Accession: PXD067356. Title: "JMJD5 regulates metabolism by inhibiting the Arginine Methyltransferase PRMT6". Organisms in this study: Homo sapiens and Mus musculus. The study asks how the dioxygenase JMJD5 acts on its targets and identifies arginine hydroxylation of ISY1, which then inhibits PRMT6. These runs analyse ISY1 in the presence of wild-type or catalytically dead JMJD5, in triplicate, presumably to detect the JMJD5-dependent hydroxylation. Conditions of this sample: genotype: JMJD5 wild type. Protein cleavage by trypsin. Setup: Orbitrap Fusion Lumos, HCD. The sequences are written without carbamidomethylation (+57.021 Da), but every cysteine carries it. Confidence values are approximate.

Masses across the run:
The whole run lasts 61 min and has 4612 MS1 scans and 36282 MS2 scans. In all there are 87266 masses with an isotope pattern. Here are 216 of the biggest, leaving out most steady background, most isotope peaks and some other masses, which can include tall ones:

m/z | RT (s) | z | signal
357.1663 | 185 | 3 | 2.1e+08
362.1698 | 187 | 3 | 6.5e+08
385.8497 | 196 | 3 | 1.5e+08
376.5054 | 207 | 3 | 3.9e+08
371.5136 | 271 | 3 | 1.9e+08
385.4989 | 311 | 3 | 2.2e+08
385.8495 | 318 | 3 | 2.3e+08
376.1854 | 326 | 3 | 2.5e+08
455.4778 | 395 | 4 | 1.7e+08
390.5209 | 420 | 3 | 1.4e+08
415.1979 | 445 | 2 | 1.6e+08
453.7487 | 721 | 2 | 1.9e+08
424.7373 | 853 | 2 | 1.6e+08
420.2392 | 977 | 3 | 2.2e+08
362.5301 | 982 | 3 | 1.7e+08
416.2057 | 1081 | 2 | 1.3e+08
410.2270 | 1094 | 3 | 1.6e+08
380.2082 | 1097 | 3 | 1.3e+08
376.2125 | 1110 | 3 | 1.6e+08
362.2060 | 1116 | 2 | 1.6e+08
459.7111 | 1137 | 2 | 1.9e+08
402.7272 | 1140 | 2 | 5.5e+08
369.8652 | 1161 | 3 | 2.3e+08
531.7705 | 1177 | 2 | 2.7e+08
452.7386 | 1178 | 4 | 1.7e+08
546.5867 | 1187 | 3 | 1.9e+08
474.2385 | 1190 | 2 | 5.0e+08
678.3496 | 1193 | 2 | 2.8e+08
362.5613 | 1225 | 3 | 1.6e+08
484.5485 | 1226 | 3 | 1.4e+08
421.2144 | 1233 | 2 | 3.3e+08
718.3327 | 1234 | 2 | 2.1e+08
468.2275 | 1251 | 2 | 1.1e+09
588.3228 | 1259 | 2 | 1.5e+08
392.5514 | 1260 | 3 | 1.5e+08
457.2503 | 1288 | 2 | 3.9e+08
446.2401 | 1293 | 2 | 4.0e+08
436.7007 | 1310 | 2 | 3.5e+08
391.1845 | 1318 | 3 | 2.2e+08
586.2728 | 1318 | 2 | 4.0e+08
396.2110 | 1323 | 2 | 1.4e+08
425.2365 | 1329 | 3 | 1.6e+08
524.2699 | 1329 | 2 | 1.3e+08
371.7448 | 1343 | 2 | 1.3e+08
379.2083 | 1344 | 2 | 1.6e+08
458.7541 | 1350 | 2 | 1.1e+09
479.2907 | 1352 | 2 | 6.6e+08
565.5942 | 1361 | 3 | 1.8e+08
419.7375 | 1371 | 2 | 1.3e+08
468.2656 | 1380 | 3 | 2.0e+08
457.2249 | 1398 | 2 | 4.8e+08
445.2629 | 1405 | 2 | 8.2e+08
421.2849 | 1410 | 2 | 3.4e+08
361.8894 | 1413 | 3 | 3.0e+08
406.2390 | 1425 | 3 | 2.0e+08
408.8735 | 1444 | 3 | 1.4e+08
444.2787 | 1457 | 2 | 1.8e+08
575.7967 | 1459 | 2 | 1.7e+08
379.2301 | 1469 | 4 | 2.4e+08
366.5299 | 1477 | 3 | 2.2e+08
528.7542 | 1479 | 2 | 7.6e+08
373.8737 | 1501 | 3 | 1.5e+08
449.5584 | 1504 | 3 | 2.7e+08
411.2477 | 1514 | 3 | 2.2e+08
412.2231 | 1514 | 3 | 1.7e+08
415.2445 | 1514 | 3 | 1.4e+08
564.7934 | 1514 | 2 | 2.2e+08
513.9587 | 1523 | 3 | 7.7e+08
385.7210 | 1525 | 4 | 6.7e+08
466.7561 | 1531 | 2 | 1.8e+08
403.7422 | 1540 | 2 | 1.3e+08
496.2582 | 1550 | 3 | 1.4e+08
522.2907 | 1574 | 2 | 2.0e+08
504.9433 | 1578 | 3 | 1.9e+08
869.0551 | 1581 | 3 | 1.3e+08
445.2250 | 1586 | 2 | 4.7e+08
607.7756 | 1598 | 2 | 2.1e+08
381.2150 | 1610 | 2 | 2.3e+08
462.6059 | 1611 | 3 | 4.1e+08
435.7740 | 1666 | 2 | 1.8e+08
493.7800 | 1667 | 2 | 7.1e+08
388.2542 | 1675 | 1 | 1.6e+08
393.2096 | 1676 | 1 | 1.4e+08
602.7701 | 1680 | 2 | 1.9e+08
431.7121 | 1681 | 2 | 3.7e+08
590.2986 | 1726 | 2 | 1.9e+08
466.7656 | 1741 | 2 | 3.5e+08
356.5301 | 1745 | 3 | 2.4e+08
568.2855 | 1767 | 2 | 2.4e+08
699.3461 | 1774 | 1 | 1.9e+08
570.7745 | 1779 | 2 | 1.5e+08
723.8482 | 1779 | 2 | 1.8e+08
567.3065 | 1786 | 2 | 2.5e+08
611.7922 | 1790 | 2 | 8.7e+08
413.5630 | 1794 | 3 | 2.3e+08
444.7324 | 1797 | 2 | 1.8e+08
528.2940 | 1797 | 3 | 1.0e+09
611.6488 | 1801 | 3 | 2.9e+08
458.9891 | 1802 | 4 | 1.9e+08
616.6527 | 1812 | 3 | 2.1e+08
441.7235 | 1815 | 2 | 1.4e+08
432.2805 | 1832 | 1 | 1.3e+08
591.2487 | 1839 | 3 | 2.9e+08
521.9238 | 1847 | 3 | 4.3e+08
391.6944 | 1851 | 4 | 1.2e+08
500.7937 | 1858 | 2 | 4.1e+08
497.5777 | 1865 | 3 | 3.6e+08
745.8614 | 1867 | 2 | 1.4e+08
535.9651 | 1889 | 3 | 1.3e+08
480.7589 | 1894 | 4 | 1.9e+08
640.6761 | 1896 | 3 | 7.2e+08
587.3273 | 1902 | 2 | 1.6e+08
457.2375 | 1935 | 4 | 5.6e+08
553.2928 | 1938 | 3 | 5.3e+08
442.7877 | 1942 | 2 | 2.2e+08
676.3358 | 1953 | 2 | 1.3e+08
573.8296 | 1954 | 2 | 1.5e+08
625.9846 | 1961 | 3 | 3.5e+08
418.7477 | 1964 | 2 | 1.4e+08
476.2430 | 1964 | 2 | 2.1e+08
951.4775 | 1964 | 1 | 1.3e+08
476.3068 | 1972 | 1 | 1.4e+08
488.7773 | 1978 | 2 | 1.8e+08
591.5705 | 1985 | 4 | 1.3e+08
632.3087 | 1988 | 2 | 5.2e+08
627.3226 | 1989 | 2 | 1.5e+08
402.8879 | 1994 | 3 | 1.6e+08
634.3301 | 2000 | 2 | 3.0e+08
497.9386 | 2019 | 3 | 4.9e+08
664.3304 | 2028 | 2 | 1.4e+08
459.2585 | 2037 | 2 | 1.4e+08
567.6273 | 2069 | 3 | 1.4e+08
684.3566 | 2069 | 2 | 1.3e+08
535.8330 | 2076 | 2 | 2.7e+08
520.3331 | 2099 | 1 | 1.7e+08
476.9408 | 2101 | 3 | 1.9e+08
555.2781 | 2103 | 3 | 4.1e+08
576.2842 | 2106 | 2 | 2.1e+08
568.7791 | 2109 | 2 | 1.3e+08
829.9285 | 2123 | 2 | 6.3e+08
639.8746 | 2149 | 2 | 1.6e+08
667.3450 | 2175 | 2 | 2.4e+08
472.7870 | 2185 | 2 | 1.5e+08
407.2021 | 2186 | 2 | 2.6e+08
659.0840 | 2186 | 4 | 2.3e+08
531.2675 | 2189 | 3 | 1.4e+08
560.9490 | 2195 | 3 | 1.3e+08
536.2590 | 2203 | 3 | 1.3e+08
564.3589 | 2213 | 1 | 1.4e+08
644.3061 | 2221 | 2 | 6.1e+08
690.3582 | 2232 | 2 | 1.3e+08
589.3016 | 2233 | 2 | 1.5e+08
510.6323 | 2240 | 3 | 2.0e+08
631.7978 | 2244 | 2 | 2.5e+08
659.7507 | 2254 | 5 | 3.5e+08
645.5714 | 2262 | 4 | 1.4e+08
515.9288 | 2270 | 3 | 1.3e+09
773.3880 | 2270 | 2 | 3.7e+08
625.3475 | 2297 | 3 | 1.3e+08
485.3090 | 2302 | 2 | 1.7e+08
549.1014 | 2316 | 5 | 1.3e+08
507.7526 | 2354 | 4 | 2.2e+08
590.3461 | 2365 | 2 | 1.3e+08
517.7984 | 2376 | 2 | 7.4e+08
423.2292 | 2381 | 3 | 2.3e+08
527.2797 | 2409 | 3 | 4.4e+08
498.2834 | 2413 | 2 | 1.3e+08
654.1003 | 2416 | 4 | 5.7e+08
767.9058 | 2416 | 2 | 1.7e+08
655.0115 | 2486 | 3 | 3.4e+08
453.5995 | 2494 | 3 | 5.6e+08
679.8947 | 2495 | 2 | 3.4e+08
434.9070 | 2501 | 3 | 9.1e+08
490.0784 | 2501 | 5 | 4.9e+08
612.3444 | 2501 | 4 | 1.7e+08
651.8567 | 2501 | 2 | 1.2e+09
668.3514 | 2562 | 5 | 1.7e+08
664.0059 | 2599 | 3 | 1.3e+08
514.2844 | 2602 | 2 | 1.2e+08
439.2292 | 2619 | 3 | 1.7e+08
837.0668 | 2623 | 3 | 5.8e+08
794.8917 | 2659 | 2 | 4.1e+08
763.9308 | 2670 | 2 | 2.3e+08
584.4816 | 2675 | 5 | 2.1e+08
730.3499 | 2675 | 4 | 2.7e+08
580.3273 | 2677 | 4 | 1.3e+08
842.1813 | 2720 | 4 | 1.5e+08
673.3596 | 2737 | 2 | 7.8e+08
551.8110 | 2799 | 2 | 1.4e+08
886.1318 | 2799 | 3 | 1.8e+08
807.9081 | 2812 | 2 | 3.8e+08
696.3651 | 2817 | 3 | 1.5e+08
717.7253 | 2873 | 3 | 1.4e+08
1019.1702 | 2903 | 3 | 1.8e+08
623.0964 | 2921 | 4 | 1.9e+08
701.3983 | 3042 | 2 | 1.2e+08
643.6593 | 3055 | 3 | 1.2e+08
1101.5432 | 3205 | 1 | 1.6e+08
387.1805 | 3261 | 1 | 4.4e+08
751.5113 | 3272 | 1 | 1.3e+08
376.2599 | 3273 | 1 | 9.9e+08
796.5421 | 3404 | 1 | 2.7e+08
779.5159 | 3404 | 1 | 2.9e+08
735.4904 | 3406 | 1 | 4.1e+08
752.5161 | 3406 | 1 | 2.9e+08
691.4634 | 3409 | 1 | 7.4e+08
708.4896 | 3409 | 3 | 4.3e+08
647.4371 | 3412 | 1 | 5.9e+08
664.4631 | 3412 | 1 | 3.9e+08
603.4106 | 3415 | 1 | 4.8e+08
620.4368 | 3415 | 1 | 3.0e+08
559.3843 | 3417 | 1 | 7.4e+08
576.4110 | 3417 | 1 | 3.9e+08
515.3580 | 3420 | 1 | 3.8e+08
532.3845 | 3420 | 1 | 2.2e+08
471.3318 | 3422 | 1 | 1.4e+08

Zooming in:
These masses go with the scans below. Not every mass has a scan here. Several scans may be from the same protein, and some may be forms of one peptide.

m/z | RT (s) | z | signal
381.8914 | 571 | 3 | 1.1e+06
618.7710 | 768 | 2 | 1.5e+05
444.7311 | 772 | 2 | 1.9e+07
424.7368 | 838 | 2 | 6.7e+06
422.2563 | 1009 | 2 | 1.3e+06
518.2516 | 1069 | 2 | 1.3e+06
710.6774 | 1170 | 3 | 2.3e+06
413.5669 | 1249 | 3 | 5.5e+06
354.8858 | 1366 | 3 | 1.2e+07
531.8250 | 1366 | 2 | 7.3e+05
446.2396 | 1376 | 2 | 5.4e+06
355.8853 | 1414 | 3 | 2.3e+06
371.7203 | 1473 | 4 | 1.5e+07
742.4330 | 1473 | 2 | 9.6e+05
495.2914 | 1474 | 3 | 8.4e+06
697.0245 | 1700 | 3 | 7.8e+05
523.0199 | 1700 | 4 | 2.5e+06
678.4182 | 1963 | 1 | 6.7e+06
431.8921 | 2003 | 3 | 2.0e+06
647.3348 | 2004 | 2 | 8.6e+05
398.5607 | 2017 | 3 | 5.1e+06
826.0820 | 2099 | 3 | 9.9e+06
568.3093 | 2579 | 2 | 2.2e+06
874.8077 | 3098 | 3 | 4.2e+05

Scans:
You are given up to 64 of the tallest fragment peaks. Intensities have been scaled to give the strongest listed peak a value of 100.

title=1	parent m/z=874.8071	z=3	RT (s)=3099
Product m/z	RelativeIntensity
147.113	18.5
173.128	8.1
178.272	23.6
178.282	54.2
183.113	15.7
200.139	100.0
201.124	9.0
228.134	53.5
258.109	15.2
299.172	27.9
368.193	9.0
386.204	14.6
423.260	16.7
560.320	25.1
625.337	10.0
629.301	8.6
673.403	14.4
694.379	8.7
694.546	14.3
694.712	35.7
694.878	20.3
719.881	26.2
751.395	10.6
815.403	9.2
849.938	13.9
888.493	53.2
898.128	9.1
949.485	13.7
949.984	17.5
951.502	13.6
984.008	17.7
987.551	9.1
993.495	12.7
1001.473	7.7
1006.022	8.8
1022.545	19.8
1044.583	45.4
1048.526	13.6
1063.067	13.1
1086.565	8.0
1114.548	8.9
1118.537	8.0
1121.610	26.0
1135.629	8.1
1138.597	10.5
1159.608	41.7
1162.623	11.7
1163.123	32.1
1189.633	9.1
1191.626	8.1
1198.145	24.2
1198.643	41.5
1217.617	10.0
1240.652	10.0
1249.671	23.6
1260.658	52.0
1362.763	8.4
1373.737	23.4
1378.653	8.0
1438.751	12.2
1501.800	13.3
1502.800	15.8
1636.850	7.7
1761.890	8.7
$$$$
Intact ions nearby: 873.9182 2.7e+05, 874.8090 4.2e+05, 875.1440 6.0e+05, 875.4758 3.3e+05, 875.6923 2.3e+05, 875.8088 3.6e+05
Fragment annotation:
m/z 147.113: y1 +K
m/z 423.260: y3 +YI
m/z 560.320: y4 +H
m/z 673.403: y5 +I
m/z 888.493: y7 +SQ
m/z 987.551: y8 +V
m/z 1044.583: y9 +G
m/z 1159.608: y10 +D
m/z 1260.658: y11 +T
m/z 1373.737: y12 +L
m/z 1501.800: y13 +Q
m/z 751.395: y13 2+
m/z 949.485: y16 2+ +HCV
m/z 1006.022: y17 2+ +L
m/z 1162.623: y20 2+ +SLL
m/z 1198.145: y21 2+ +A
m/z 228.134: b2 +NL
m/z 299.172: b3 +A
m/z 386.204: b4 +S
m/z 1022.545: b9
m/z 1121.610: b10 +V
m/z 1249.671: b11 +Q
m/z 625.337: b11 2+
m/z 1362.763: b12 +L
m/z 1189.633: y21-NH3 2+
m/z 368.193: b4-H2O
m/z 200.139: a2
m/z 173.128: internal SL-CO
m/z 183.113: internal SL-H2O
m/z 201.124: internal SL
m/z 949.984: y16 2+ isotope
m/z 1198.643: y21 2+ isotope
m/z 1502.800: y13 isotope
Best match: NLASLLLHCVQLTDGVSQIHYIK
Certainty: 99%
From: tRNA (32-2'-O)-methyltransferase regulator THADA (THADA, Q6YHU6)

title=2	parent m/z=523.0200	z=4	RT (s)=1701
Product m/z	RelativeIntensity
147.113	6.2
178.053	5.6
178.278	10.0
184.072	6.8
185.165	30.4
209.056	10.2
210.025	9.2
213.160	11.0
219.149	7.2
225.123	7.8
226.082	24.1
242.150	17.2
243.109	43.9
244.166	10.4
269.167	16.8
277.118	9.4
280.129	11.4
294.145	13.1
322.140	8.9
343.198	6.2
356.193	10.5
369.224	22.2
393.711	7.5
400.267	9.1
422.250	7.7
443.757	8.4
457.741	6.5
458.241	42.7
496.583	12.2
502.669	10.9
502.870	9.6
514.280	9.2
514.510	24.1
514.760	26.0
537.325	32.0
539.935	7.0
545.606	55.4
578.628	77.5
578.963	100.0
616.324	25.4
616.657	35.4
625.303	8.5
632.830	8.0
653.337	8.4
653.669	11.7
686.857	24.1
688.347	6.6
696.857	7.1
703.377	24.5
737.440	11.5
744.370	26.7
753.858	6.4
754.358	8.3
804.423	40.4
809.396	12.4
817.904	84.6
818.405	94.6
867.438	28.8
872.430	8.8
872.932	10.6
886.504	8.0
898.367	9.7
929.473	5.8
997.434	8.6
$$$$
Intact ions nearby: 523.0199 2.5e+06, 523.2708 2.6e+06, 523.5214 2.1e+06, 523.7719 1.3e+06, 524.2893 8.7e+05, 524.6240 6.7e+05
Fragment annotation:
m/z 147.113: y1 +K
m/z 244.166: y2 +P
m/z 400.267: y3 +R
m/z 537.325: y4 +H
m/z 269.167: y4 2+
m/z 737.440: y6 +SL
m/z 369.224: y6 2+
m/z 686.857: y11 2+
m/z 458.241: y11 3+
m/z 744.370: y12 2+ +D
m/z 496.583: y12 3+
m/z 817.904: y13 2+ +F
m/z 545.606: y13 3+
m/z 867.438: y14 2+ +V
m/z 578.628: y14 3+
m/z 616.324: y15 3+ +I
m/z 243.109: b2 +NQ
m/z 356.193: b3 +I
m/z 809.396: y13-NH3 2+
m/z 226.082: b2-NH3
m/z 185.165: internal IV-CO
m/z 213.160: internal IV
m/z 242.150: internal QI
m/z 578.963: y14 3+ isotope
m/z 616.657: y15 3+ isotope
m/z 818.405: y13 2+ isotope
Best match: NQIVFDNRSYDSLHRPK
Certainty: 99%
From: Protein enabled homolog (ENAH, Q8N8S7)

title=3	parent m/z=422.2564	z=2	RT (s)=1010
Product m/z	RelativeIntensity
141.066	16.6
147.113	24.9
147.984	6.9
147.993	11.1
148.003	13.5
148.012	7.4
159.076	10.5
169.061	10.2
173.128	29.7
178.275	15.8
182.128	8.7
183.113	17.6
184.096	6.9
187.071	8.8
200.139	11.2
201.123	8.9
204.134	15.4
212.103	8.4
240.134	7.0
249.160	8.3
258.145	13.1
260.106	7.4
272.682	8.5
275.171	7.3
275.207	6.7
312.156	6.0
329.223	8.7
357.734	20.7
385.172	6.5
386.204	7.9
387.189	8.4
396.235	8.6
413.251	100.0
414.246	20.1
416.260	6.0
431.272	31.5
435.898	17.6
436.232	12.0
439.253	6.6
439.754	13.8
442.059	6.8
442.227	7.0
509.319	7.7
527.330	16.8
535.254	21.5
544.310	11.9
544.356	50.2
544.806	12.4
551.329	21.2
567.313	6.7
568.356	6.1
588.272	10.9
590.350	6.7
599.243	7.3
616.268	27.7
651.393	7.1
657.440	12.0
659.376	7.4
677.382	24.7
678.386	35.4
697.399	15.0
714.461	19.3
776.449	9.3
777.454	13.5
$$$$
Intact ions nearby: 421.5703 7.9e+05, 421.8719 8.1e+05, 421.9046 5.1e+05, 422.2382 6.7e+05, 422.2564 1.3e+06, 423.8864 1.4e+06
Fragment annotation:
m/z 147.113: y1 +K
m/z 275.171: y2 +Q
m/z 431.272: y3 +R
m/z 544.356: y4 +L
m/z 272.682: y4 2+
m/z 657.440: y5 +L
m/z 329.223: y5 2+
m/z 714.461: y6 +G
m/z 357.734: y6 2+
m/z 187.071: b2 +EG
m/z 697.399: b6
m/z 258.145: y2-NH3
m/z 414.246: y3-NH3
m/z 527.330: y4-NH3
m/z 169.061: b2-H2O
m/z 551.329: b5-H2O
m/z 159.076: a2
m/z 413.251: precursor-H2O 2+
Best match: EGLLRQK
Certainty: 99%
From: Centrosomal protein of 85 kDa-like (CEP85L, Q5SZL2)

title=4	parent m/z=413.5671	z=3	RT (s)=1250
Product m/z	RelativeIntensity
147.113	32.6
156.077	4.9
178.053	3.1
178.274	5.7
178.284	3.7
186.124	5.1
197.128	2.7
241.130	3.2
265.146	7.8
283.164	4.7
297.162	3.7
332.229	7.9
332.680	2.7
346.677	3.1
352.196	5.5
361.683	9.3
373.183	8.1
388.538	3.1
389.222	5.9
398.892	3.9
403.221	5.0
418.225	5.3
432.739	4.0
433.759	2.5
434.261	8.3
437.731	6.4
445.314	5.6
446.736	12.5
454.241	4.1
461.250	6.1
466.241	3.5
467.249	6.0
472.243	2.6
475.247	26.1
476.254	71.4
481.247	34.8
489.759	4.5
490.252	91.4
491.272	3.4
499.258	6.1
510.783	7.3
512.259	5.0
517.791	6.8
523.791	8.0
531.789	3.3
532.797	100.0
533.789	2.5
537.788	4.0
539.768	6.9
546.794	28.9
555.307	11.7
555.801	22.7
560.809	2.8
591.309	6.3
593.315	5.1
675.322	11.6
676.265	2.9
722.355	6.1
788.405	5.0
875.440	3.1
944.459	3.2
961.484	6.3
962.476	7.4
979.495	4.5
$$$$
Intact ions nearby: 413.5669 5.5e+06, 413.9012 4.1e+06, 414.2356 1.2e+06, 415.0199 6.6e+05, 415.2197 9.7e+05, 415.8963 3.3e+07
Fragment annotation:
m/z 147.113: y1 +K
m/z 434.261: y4 +SSL
m/z 433.759: y7 2+ +RYI
m/z 491.272: y8 2+ +D
m/z 373.183: b3 +TRD
m/z 265.146: b4 2+ +R
m/z 346.677: b5 2+ +Y
m/z 403.221: b6 2+ +I
m/z 446.736: b7 2+ +S
m/z 979.495: b8 +S
m/z 490.252: b8 2+
m/z 546.794: b9 2+ +L
m/z 560.809: y9-NH3 2+
m/z 241.130: b2-NH3
m/z 512.259: b4-NH3
m/z 675.322: b5-NH3
m/z 788.405: b6-NH3
m/z 875.440: b7-NH3
m/z 437.731: b7-H2O 2+
m/z 961.484: b8-H2O
m/z 962.476: b8-NH3
m/z 481.247: b8-H2O 2+
m/z 537.788: b9-H2O 2+
Best match: TRDRYISSLK
Certainty: 99%
From: Centrosomal protein of 85 kDa-like (CEP85L, Q5SZL2)

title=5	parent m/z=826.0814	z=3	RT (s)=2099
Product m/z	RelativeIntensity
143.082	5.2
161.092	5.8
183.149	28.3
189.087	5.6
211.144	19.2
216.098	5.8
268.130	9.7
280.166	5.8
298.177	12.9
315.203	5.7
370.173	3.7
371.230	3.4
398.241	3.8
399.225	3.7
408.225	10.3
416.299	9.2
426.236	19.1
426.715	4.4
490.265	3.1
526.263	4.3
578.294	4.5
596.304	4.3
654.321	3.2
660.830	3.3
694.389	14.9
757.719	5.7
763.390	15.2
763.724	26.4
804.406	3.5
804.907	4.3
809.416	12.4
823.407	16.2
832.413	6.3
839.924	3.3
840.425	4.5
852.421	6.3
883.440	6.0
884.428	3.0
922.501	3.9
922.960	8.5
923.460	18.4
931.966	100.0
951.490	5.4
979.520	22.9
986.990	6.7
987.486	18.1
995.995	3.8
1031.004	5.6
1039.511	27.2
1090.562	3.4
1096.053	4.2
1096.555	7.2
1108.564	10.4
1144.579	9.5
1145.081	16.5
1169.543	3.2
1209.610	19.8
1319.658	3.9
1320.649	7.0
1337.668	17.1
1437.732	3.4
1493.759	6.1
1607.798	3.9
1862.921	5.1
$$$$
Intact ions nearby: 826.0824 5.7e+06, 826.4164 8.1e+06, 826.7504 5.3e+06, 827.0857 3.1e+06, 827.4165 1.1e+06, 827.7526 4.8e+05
Fragment annotation:
m/z 416.299: y3 +RLK
m/z 694.389: y5 +YD
m/z 809.416: y6 +D
m/z 922.501: y7 +L
m/z 979.520: y8 +G
m/z 490.265: y8 2+
m/z 1108.564: y9 +E
m/z 1209.610: y10 +T
m/z 1337.668: y11 +Q
m/z 1493.759: y13 +GV
m/z 1607.798: y14 +N
m/z 804.406: y14 2+
m/z 839.924: y15 2+ +A
m/z 883.440: y16 2+ +S
m/z 1862.921: y17 +P
m/z 931.966: y17 2+
m/z 995.995: y18 2+ +Q
m/z 1039.511: y19 2+ +S
m/z 1096.053: y20 2+ +L
m/z 1144.579: y21 2+ +P
m/z 763.390: y21 3+
m/z 189.087: b2 +ST
m/z 399.225: b4 +PL
m/z 1090.562: y9-H2O
m/z 1319.658: y11-H2O
m/z 1320.649: y11-NH3
m/z 660.830: y11-NH3 2+
m/z 922.960: y17-H2O 2+
m/z 923.460: y17-NH3 2+
m/z 986.990: y18-H2O 2+
m/z 987.486: y18-NH3 2+
m/z 1031.004: y19-NH3 2+
m/z 268.130: b3-H2O
m/z 596.304: b6-H2O
m/z 161.092: a2
m/z 371.230: a4
m/z 183.149: internal PL-CO
m/z 211.144: internal PL
m/z 216.098: internal SQ
m/z 280.166: internal PLS-H2O
m/z 298.177: internal PLS
m/z 370.173: internal PSAN
m/z 426.236: internal PLSQ
m/z 526.263: internal PSANGV
m/z 763.724: y21 3+ isotope
m/z 804.907: y14 2+ isotope
m/z 840.425: y15 2+ isotope
m/z 1096.555: y20 2+ isotope
m/z 1145.081: y21 2+ isotope
Best match: STPLSQPSANGVQTEGLDYDRLK
Certainty: 99%
From: Protein enabled homolog (ENAH, Q8N8S7)

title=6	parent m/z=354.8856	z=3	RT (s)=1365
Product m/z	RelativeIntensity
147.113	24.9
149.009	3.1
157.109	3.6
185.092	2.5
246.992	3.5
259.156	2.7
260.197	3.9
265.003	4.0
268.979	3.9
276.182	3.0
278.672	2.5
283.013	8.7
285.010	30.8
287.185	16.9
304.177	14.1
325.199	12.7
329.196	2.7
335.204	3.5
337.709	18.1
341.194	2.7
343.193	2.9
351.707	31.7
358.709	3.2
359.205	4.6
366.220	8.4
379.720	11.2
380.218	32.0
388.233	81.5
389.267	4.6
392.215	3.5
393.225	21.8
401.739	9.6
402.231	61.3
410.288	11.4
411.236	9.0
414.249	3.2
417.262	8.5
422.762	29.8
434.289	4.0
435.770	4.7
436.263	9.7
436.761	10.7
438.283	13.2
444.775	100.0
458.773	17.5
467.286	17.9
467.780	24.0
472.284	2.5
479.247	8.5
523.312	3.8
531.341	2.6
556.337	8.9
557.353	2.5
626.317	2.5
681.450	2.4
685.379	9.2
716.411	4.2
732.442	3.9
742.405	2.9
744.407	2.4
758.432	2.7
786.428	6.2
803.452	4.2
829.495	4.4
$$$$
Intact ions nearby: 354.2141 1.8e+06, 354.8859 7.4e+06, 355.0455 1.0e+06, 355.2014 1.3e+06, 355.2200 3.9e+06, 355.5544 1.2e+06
Fragment annotation:
m/z 147.113: y1 +K
m/z 260.197: y2 +L
m/z 304.177: b2 +RF
m/z 417.262: b3 +L
m/z 287.185: b4 2+ +R
m/z 351.707: b5 2+ +E
m/z 803.452: b6 +T
m/z 402.231: b6 2+
m/z 458.773: b7 2+ +L
m/z 556.337: b4-NH3
m/z 278.672: b4-NH3 2+
m/z 685.379: b5-NH3
m/z 343.193: b5-NH3 2+
m/z 786.428: b6-NH3
m/z 393.225: b6-H2O 2+
m/z 276.182: a2
m/z 389.267: a3
Best match: RFLRETLK
Certainty: 99%
From: MAU2 chromatid cohesion factor homolog (MAU2, Q9Y6X3)

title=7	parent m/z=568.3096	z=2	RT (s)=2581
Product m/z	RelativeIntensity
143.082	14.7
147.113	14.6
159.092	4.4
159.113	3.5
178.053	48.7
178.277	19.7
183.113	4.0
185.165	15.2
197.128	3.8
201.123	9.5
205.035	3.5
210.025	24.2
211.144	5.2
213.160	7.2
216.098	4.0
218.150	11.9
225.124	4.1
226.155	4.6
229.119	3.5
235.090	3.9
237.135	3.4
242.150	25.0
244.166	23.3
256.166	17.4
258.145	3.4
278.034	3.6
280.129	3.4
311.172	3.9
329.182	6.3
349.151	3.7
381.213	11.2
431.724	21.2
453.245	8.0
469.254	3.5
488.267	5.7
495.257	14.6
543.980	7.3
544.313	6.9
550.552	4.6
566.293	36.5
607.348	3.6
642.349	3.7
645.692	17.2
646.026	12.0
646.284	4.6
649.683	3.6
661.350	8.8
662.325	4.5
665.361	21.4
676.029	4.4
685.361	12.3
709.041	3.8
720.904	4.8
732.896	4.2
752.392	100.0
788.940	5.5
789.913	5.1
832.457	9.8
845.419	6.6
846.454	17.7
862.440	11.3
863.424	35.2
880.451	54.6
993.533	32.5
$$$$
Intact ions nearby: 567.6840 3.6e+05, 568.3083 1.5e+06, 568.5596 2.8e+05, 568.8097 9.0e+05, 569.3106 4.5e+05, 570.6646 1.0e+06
Fragment annotation:
m/z 147.113: y1 +K
m/z 218.150: y2 +A
m/z 381.213: y3 +Y
m/z 495.257: y4 +N
m/z 566.293: y5 +A
m/z 665.361: y6 +V
m/z 752.392: y7 +S
m/z 880.451: y8 +Q
m/z 993.533: y9 +I
m/z 143.082: b1 +[Carbamyl]-V
m/z 256.166: b2 +I
m/z 201.123: y2-NH3
m/z 862.440: y8-H2O
m/z 863.424: y8-NH3
m/z 431.724: y8-H2O 2+
m/z 488.267: y9-H2O 2+
m/z 453.245: b4-H2O
m/z 216.098: internal QS
m/z 242.150: internal IQ
m/z 258.145: internal SVA
m/z 311.172: internal IQS-H2O
m/z 329.182: internal IQS
m/z 349.151: internal ANY
Best match: [Carbamyl]-VIQSVANYAK
Certainty: 85%
Other contenders: something unlisted (prob. 15%)
From: Cyclin-G-associated kinase (GAK, O14976)

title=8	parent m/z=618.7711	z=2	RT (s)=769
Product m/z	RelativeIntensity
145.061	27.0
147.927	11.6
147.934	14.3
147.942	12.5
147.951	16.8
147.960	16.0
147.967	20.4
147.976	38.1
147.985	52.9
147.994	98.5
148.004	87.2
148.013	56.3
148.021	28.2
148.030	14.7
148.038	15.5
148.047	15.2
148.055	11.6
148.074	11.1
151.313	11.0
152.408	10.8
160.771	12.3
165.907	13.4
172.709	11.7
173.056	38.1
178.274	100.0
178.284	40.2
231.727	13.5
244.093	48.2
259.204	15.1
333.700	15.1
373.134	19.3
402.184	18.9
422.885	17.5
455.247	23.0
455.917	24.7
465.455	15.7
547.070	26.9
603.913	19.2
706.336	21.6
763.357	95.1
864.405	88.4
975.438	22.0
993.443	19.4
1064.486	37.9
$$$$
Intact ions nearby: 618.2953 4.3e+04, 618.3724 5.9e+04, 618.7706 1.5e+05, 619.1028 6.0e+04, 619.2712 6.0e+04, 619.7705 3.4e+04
Fragment annotation:
m/z 706.336: y7
m/z 763.357: y8 +G
m/z 864.405: y9 +T
m/z 993.443: y10 +E
m/z 1064.486: y11 +A
m/z 173.056: b1 +[Carbamyl]-E
m/z 244.093: b2 +A
m/z 373.134: b3 +E
m/z 975.438: y10-H2O
m/z 145.061: a1
Best match: [Carbamyl]-EAETGAENASSK
Certainty: 40%
Other contenders: something unlisted (prob. 60%)
From: Cyclin-G-associated kinase (GAK, O14976), if the peptide is right

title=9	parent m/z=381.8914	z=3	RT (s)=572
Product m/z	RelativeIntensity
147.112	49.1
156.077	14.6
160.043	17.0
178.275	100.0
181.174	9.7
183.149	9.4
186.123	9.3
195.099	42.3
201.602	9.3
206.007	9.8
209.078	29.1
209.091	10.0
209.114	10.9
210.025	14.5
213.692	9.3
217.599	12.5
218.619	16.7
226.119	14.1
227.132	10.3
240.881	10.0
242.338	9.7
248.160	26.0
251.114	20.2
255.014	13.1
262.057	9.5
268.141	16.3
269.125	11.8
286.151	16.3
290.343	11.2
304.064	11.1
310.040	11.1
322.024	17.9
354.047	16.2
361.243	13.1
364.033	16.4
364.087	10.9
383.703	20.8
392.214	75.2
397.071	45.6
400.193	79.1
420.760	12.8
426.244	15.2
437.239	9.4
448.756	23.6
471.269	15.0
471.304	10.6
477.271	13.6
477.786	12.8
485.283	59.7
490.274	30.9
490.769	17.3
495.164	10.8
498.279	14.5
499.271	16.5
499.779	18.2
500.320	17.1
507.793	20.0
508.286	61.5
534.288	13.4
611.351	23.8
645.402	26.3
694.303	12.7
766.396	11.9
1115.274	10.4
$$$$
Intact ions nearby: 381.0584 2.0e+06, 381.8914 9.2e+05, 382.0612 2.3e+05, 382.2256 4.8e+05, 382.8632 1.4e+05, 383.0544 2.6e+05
Fragment annotation:
m/z 147.112: y1 +K
m/z 248.160: y2 +T
m/z 361.243: y3 +L
m/z 645.402: y5 +QR
m/z 286.151: b2 +ER
m/z 400.193: b3 +N
m/z 392.214: b6 2+ +VQR
m/z 448.756: b7 2+ +L
m/z 500.320: y4-NH3
m/z 420.760: y7-H2O 2+
m/z 268.141: b2-H2O
m/z 269.125: b2-NH3
m/z 766.396: b6-NH3
m/z 383.703: b6-NH3 2+
m/z 490.274: b8-H2O 2+
m/z 490.769: b8-NH3 2+
m/z 498.279: internal RNVQ
Best match: ERNVQRLTK
Certainty: 99%
From: Centrosomal protein of 85 kDa-like (CEP85L, Q5SZL2)

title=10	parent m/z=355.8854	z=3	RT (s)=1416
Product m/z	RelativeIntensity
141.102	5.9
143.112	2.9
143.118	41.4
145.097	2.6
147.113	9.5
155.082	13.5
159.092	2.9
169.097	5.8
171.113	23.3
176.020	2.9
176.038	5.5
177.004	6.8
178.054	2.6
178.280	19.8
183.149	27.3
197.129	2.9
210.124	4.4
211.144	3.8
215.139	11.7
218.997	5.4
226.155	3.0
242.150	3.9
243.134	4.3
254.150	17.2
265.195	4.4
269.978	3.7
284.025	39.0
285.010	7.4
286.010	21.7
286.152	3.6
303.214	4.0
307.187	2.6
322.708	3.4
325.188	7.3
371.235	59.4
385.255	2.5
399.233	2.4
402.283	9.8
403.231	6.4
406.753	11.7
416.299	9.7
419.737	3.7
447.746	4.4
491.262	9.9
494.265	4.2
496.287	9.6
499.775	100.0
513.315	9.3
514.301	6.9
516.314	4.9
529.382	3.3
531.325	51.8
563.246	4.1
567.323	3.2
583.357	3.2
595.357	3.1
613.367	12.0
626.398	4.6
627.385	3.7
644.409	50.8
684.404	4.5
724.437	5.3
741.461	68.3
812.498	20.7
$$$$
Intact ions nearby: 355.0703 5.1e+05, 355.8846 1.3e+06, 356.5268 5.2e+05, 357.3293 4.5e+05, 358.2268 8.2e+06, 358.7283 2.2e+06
Fragment annotation:
m/z 147.113: y1 +K
m/z 402.283: y3 +RV
m/z 531.325: y4 +E
m/z 644.409: y5 +I
m/z 322.708: y5 2+
m/z 741.461: y6 +P
m/z 371.235: y6 2+
m/z 812.498: y7 +A
m/z 406.753: y7 2+
m/z 155.082: b2 +T[Dehydrated]A
m/z 254.150: b3 +V
m/z 325.188: b4 +A
m/z 385.255: y3-NH3
m/z 513.315: y4-H2O
m/z 514.301: y4-NH3
m/z 626.398: y5-H2O
m/z 627.385: y5-NH3
m/z 724.437: y6-NH3
m/z 226.155: a3
m/z 141.102: internal AP-CO
m/z 143.118: internal AV-CO
m/z 169.097: internal AP
m/z 171.113: internal AV
m/z 183.149: internal PI-CO
m/z 211.144: internal PI
m/z 215.139: internal IE-CO
m/z 242.150: internal AVA
m/z 243.134: internal IE
m/z 286.152: internal ER
m/z 399.233: internal IER
m/z 496.287: internal PIER
m/z 595.357: internal PIERV
Best match: T[Dehydrated]AVAPIERVK
Certainty: 85%
Other contenders: something unlisted (prob. 15%)
From: ADP/ATP translocase 2 (SLC25A5, P05141) (or a close relative)

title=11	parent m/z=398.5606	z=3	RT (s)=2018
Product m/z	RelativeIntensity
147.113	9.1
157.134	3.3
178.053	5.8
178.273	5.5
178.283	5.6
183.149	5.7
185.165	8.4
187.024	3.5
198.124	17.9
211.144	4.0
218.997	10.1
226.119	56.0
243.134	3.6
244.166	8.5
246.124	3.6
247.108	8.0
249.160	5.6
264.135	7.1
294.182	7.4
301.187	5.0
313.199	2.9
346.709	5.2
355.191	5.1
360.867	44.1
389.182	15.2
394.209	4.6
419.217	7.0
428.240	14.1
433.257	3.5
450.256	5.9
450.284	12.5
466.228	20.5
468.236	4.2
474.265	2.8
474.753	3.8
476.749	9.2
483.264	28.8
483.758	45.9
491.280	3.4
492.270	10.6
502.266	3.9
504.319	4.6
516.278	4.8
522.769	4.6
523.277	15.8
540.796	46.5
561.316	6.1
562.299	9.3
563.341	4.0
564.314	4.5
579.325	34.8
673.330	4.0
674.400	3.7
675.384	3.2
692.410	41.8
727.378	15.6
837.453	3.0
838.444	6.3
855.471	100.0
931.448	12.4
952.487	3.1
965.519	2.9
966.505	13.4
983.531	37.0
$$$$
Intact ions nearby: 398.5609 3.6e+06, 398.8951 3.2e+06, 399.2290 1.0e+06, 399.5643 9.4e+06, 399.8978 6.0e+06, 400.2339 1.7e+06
Fragment annotation:
m/z 147.113: y1 +K
m/z 294.182: y2 +F
m/z 450.284: y3 +R
m/z 579.325: y4 +E
m/z 692.410: y5 +L
m/z 346.709: y5 2+
m/z 855.471: y6 +Y
m/z 428.240: y6 2+
m/z 983.531: y7 +Q
m/z 492.270: y7 2+
m/z 540.796: y8 2+ +P
m/z 360.867: y8 3+
m/z 211.144: b2 +LP
m/z 502.266: b4 +QY
m/z 433.257: y3-NH3
m/z 561.316: y4-H2O
m/z 562.299: y4-NH3
m/z 674.400: y5-H2O
m/z 675.384: y5-NH3
m/z 838.444: y6-NH3
m/z 965.519: y7-H2O
m/z 966.505: y7-NH3
m/z 483.264: y7-H2O 2+
m/z 483.758: y7-NH3 2+
m/z 183.149: a2
m/z 198.124: internal PQ-CO
m/z 226.119: internal PQ
m/z 243.134: internal LE
m/z 389.182: internal PQY
Best match: LPQYLERFK
Certainty: 99%
From: Small ribosomal subunit protein mS27 (MRPS27, Q92552)

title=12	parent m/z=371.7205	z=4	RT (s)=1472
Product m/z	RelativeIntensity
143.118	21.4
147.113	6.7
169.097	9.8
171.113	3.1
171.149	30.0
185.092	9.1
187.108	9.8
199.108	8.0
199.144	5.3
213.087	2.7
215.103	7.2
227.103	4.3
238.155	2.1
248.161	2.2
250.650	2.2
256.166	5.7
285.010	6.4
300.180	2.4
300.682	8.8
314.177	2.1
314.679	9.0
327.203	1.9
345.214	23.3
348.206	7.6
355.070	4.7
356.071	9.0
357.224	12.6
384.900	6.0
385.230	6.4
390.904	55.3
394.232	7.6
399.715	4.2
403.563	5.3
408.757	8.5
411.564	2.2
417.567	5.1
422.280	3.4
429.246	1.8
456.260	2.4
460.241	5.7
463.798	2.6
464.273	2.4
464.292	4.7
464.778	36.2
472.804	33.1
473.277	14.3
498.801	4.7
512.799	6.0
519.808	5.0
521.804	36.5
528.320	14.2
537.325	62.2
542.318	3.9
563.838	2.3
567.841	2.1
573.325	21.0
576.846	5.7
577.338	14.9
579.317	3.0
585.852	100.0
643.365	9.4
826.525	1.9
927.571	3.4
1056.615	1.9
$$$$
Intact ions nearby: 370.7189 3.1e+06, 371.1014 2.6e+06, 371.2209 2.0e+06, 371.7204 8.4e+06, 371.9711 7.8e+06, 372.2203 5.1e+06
Fragment annotation:
m/z 147.113: y1 +K
m/z 422.280: y7 2+
m/z 472.804: y8 2+ +T
m/z 537.325: y9 2+ +E
m/z 585.852: y10 2+ +P
m/z 390.904: y10 3+
m/z 643.365: y11 2+ +D
m/z 429.246: y11 3+
m/z 199.144: b2 +VV
m/z 826.525: y7-NH3
m/z 927.571: y8-NH3
m/z 463.798: y8-H2O 2+
m/z 464.292: y8-NH3 2+
m/z 1056.615: y9-NH3
m/z 528.320: y9-H2O 2+
m/z 576.846: y10-H2O 2+
m/z 577.338: y10-NH3 2+
m/z 171.149: a2
m/z 185.092: internal DP-CO
m/z 187.108: internal VD-CO
m/z 199.108: internal PE-CO
m/z 213.087: internal DP
m/z 215.103: internal VD
m/z 227.103: internal PE
Best match: VVDPETGRTRLIK
Certainty: 99%
From: ADP-ribosylation factor-like protein 6-interacting protein 4 (ARL6IP4, Q66PJ3)

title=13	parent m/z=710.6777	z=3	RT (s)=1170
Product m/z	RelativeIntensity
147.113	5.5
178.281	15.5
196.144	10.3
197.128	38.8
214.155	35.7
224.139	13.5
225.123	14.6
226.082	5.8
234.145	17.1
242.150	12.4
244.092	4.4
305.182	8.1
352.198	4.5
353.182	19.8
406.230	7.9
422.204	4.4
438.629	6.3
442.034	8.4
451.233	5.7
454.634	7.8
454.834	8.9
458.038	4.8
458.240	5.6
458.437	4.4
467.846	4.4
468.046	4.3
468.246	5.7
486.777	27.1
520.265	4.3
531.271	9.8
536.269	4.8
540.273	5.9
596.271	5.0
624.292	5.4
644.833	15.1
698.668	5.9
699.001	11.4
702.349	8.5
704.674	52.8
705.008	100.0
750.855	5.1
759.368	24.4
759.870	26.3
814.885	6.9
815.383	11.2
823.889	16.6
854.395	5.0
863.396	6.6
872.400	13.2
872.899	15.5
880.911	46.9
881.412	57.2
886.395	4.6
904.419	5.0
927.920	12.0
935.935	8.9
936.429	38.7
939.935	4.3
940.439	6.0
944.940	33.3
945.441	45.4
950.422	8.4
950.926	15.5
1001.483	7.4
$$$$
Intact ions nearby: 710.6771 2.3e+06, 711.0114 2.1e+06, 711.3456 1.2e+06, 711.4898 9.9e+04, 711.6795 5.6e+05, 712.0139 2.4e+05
Fragment annotation:
m/z 147.113: y1 +K
m/z 234.145: y2 +S
m/z 305.182: y3 +A
m/z 406.230: y4 +T
m/z 531.271: y9 2+
m/z 644.833: y11 2+ +NL
m/z 702.349: y12 2+ +D
m/z 759.368: y13 2+ +N
m/z 823.889: y14 2+ +E
m/z 880.911: y15 2+ +N
m/z 944.940: y16 2+ +Q
m/z 1001.483: y17 2+ +L
m/z 242.150: b2 +QL
m/z 750.855: y13-NH3 2+
m/z 814.885: y14-H2O 2+
m/z 815.383: y14-NH3 2+
m/z 872.400: y15-NH3 2+
m/z 935.935: y16-H2O 2+
m/z 936.429: y16-NH3 2+
m/z 224.139: b2-H2O
m/z 225.123: b2-NH3
m/z 352.198: b3-H2O
m/z 353.182: b3-NH3
m/z 596.271: b5-NH3
m/z 854.395: b14-NH3 2+
m/z 904.419: b15-H2O 2+
m/z 939.935: b16-H2O 2+
m/z 214.155: a2
m/z 704.674: precursor-H2O 3+
m/z 705.008: precursor-NH3 3+
m/z 226.082: internal NE-H2O
m/z 244.092: internal NE
m/z 759.870: y13 2+ isotope
m/z 872.899: y15-NH3 2+ isotope
m/z 881.412: y15 2+ isotope
m/z 940.439: b16-H2O 2+ isotope
m/z 945.441: y16 2+ isotope
Best match: QLQNENDNLRQQNETASK
Certainty: 99%
From: Centrosomal protein of 85 kDa-like (CEP85L, Q5SZL2)

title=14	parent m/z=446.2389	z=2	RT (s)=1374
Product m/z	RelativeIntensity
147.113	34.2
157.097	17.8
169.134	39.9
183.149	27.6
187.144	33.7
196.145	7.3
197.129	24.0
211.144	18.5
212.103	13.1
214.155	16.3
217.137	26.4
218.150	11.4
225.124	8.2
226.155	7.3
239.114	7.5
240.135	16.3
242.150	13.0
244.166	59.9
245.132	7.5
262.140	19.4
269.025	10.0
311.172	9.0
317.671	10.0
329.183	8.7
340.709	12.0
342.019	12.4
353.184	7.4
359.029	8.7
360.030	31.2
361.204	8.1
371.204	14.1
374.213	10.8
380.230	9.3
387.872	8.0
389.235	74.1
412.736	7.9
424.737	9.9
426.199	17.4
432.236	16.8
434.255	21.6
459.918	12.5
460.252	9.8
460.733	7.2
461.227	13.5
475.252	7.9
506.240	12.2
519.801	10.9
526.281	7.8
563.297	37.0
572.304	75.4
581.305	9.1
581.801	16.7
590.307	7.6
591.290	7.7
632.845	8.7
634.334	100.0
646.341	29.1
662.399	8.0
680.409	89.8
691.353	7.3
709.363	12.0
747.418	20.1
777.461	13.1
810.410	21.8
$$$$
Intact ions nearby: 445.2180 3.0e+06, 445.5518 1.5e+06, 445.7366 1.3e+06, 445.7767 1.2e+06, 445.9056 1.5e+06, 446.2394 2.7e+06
Fragment annotation:
m/z 147.113: y1 +K
m/z 434.255: y3 +MR
m/z 563.297: y4 +E
m/z 634.334: y5 +A
m/z 317.671: y5 2+
m/z 747.418: y6 +I
m/z 374.213: y6 2+
m/z 329.183: b3 +[Carbamyl]-TIA
m/z 240.135: b2-H2O
m/z 311.172: b3-H2O
Best match: [Carbamyl]-TIAEMRK
Certainty: 85%
Other contenders: something unlisted (prob. 15%)
From: Cyclin-G-associated kinase (GAK, O14976) (or a close relative)

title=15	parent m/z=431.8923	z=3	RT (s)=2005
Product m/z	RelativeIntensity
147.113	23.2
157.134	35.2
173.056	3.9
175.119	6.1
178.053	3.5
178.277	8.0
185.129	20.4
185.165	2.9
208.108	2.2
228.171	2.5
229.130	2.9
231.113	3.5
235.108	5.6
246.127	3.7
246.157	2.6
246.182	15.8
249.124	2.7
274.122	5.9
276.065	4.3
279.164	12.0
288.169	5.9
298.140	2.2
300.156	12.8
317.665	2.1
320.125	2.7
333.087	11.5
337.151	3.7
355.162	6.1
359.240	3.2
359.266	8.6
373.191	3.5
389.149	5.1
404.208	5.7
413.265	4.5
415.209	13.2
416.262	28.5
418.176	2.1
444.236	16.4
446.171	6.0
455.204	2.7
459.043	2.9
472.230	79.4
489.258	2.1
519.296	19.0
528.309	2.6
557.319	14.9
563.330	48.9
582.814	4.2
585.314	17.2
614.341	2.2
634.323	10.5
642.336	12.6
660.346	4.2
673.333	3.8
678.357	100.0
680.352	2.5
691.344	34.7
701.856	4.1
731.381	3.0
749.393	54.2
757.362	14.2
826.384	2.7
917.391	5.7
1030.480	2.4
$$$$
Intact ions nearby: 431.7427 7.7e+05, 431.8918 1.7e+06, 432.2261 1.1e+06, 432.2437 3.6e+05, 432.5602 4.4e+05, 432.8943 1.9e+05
Fragment annotation:
m/z 147.113: y1 +K
m/z 246.182: y2 +V
m/z 359.266: y3 +L
m/z 519.296: y4 +C
m/z 634.323: y5 +D
m/z 317.665: y5 2+
m/z 691.344: y6 +G
m/z 582.814: y10 2+
m/z 660.346: b6
m/z 228.171: y2-H2O
m/z 673.333: y6-H2O
m/z 415.209: b3-H2O
m/z 208.108: b3-H2O 2+
m/z 472.230: b4-H2O
m/z 585.314: b5-H2O
m/z 642.336: b6-H2O
m/z 757.362: b7-H2O
m/z 917.391: b8-H2O
m/z 1030.480: b9-H2O
m/z 249.124: a2
m/z 333.087: internal GDC
m/z 373.191: internal CLV
m/z 389.149: internal DCL
m/z 446.171: internal LGDC
Best match: EFRGLGDCLVK
Certainty: 99%
From: ADP/ATP translocase 2 (SLC25A5, P05141) (or a close relative)

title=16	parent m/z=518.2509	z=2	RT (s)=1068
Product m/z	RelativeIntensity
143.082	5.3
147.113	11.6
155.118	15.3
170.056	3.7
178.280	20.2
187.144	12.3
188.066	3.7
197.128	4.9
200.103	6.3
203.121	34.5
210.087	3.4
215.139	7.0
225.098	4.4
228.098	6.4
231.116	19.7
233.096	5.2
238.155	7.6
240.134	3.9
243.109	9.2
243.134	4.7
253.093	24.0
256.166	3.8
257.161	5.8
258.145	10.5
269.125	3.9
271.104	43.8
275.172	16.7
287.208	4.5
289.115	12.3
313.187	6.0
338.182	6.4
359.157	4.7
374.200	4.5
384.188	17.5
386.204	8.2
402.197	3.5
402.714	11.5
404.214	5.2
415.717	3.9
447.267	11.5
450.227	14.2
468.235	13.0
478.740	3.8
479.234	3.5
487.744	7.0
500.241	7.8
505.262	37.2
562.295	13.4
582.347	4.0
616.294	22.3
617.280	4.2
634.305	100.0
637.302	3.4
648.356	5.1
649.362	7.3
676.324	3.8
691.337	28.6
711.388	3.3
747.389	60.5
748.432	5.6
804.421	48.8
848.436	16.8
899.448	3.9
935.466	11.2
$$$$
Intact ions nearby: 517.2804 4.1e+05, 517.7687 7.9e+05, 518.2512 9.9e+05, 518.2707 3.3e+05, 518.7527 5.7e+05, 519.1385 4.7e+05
Fragment annotation:
m/z 147.113: y1 +K
m/z 275.172: y2 +Q
m/z 404.214: y3 +E
m/z 505.262: y4 +T
m/z 634.305: y5 +E
m/z 747.389: y6 +I
m/z 374.200: y6 2+
m/z 848.436: y7 +T
m/z 935.466: y8 +S
m/z 468.235: y8 2+
m/z 188.066: b2 +[Carbamyl]-GS
m/z 289.115: b3 +T
m/z 402.197: b4 +I
m/z 257.161: y2-H2O
m/z 258.145: y2-NH3
m/z 386.204: y3-H2O
m/z 616.294: y5-H2O
m/z 617.280: y5-NH3
m/z 415.717: y7-H2O 2+
m/z 170.056: b2-H2O
m/z 271.104: b3-H2O
m/z 384.188: b4-H2O
m/z 187.144: internal TI-CO
m/z 197.128: internal TI-H2O
m/z 215.139: internal TI
m/z 243.134: internal IE
m/z 359.157: internal TEQ
Best match: [Carbamyl]-GSTIETEQK
Certainty: 90%
From: Protein enabled homolog (ENAH, Q8N8S7)

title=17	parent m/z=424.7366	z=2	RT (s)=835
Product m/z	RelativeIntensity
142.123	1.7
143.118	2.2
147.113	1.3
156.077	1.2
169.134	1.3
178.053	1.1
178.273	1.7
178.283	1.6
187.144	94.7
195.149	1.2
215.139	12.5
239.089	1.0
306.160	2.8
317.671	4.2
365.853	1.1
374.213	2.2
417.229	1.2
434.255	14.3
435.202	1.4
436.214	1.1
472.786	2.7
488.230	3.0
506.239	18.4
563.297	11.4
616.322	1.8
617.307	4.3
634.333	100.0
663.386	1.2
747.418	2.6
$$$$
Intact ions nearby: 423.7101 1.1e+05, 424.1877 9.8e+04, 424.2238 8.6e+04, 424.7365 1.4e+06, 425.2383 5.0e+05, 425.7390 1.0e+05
Against scan 14, the neutral mass is about 43.00 Da lighter. Shared peaks include that scan's y1, y3, y4, y5, y5 2+, y6 and y6 2+.
Fragment annotation:
m/z 147.113: y1 +K
m/z 434.255: y3 +MR
m/z 563.297: y4 +E
m/z 634.333: y5 +A
m/z 317.671: y5 2+
m/z 747.418: y6 +I
m/z 374.213: y6 2+
m/z 215.139: b2 +TI
m/z 417.229: y3-NH3
m/z 616.322: y5-H2O
m/z 617.307: y5-NH3
m/z 187.144: a2
m/z 488.230: internal AEMR
Best match: TIAEMRK
Certainty: 99%
From: Cyclin-G-associated kinase (GAK, O14976) (or a close relative)

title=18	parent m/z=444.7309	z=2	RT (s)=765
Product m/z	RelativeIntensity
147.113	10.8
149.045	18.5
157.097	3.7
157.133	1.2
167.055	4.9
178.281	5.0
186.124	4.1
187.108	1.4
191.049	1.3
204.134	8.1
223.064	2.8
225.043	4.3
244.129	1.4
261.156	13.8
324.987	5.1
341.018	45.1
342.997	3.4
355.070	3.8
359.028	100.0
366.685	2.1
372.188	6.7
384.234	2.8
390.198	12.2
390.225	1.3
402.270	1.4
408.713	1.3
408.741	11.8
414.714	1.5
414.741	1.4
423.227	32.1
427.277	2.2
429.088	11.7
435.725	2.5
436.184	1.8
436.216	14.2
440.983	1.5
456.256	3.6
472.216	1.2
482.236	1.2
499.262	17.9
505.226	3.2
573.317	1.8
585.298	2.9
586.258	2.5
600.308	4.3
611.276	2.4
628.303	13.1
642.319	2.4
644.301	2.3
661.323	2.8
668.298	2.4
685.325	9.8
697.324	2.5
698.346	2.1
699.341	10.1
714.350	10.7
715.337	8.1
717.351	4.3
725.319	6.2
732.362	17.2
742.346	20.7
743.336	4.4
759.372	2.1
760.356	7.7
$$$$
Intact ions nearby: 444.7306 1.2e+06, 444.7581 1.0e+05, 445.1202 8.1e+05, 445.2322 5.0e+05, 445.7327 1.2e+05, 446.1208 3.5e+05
Fragment annotation:
m/z 147.113: y1 +K
m/z 204.134: y2 +G
m/z 261.156: y3 +G
m/z 390.198: y4 +E
m/z 505.226: y5 +D
m/z 661.323: y6 +R
m/z 732.362: y7 +A
m/z 366.685: y7 2+
m/z 157.097: b1 +[Carbamyl]-I
m/z 384.234: b3 +AR
m/z 499.262: b4 +D
m/z 628.303: b5 +E
m/z 685.325: b6 +G
m/z 742.346: b7 +G
m/z 186.124: y2-H2O
m/z 187.108: y2-NH3
m/z 244.129: y3-NH3
m/z 372.188: y4-H2O
m/z 644.301: y6-NH3
m/z 714.350: y7-H2O
m/z 715.337: y7-NH3
m/z 482.236: b4-NH3
m/z 611.276: b5-NH3
m/z 668.298: b6-NH3
m/z 725.319: b7-NH3
m/z 600.308: a5
m/z 435.725: precursor-H2O 2+
m/z 436.216: precursor-NH3 2+
m/z 472.216: internal ARDE
Best match: [Carbamyl]-IARDEGGK
Certainty: 90%
From: ADP/ATP translocase 2 (SLC25A5, P05141)

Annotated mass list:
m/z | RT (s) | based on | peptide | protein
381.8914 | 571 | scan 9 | ERNVQRLTK | CEP85L
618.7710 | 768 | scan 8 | [Carbamyl]-EAETGAENASSK (only a guess) | GAK, if the peptide is right
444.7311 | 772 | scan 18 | [Carbamyl]-IARDEGGK | SLC25A5
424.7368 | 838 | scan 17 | TIAEMRK | GAK (or a close relative)
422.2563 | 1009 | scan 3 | EGLLRQK | CEP85L
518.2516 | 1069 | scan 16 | [Carbamyl]-GSTIETEQK | ENAH
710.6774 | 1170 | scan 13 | QLQNENDNLRQQNETASK | CEP85L
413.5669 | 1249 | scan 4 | TRDRYISSLK | CEP85L
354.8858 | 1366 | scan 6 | RFLRETLK | MAU2
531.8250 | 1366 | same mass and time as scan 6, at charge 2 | RFLRETLK | MAU2
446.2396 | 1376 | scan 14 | [Carbamyl]-TIAEMRK | GAK (or a close relative)
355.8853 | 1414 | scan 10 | T[Dehydrated]AVAPIERVK | SLC25A5 (or a close relative)
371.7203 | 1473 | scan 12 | VVDPETGRTRLIK | ARL6IP4
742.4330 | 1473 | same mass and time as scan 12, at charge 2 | VVDPETGRTRLIK | ARL6IP4
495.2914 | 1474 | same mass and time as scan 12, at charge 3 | VVDPETGRTRLIK | ARL6IP4
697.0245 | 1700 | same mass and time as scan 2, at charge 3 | NQIVFDNRSYDSLHRPK | ENAH
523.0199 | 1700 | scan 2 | NQIVFDNRSYDSLHRPK | ENAH
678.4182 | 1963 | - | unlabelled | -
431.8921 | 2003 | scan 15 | EFRGLGDCLVK | SLC25A5 (or a close relative)
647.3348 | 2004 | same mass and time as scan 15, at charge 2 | EFRGLGDCLVK | SLC25A5 (or a close relative)
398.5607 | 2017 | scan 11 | LPQYLERFK | MRPS27
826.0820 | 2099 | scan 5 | STPLSQPSANGVQTEGLDYDRLK | ENAH
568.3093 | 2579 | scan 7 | [Carbamyl]-VIQSVANYAK | GAK
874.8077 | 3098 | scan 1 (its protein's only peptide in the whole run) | NLASLLLHCVQLTDGVSQIHYIK | THADA (rests on one peptide)

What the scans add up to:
- Scans 2, 5 and 16: 3 peptides of Protein enabled homolog (ENAH, Q8N8S7). These scans cover residues 462-470 and 520-559 of its 591 residues.
- Scans 3, 4, 9 and 13: 4 peptides of Centrosomal protein of 85 kDa-like (CEP85L, Q5SZL2). These scans cover residues 368-374, 482-491, 604-621 and 662-670 of its 805 residues.
- Scans 7, 14 and 17: 2 peptides of Cyclin-G-associated kinase (GAK, O14976). These scans cover residues 396-405 and 1200-1206 of its 1311 residues. 1 of the peptides could also come from a close relative. Scan 8 may belong here too.
- Scans 10, 15 and 18: 3 peptides of ADP/ATP translocase 2 (SLC25A5, P05141). These scans cover residues 24-33, 153-163 and 261-268 of its 298 residues. 2 of the peptides could also come from a close relative.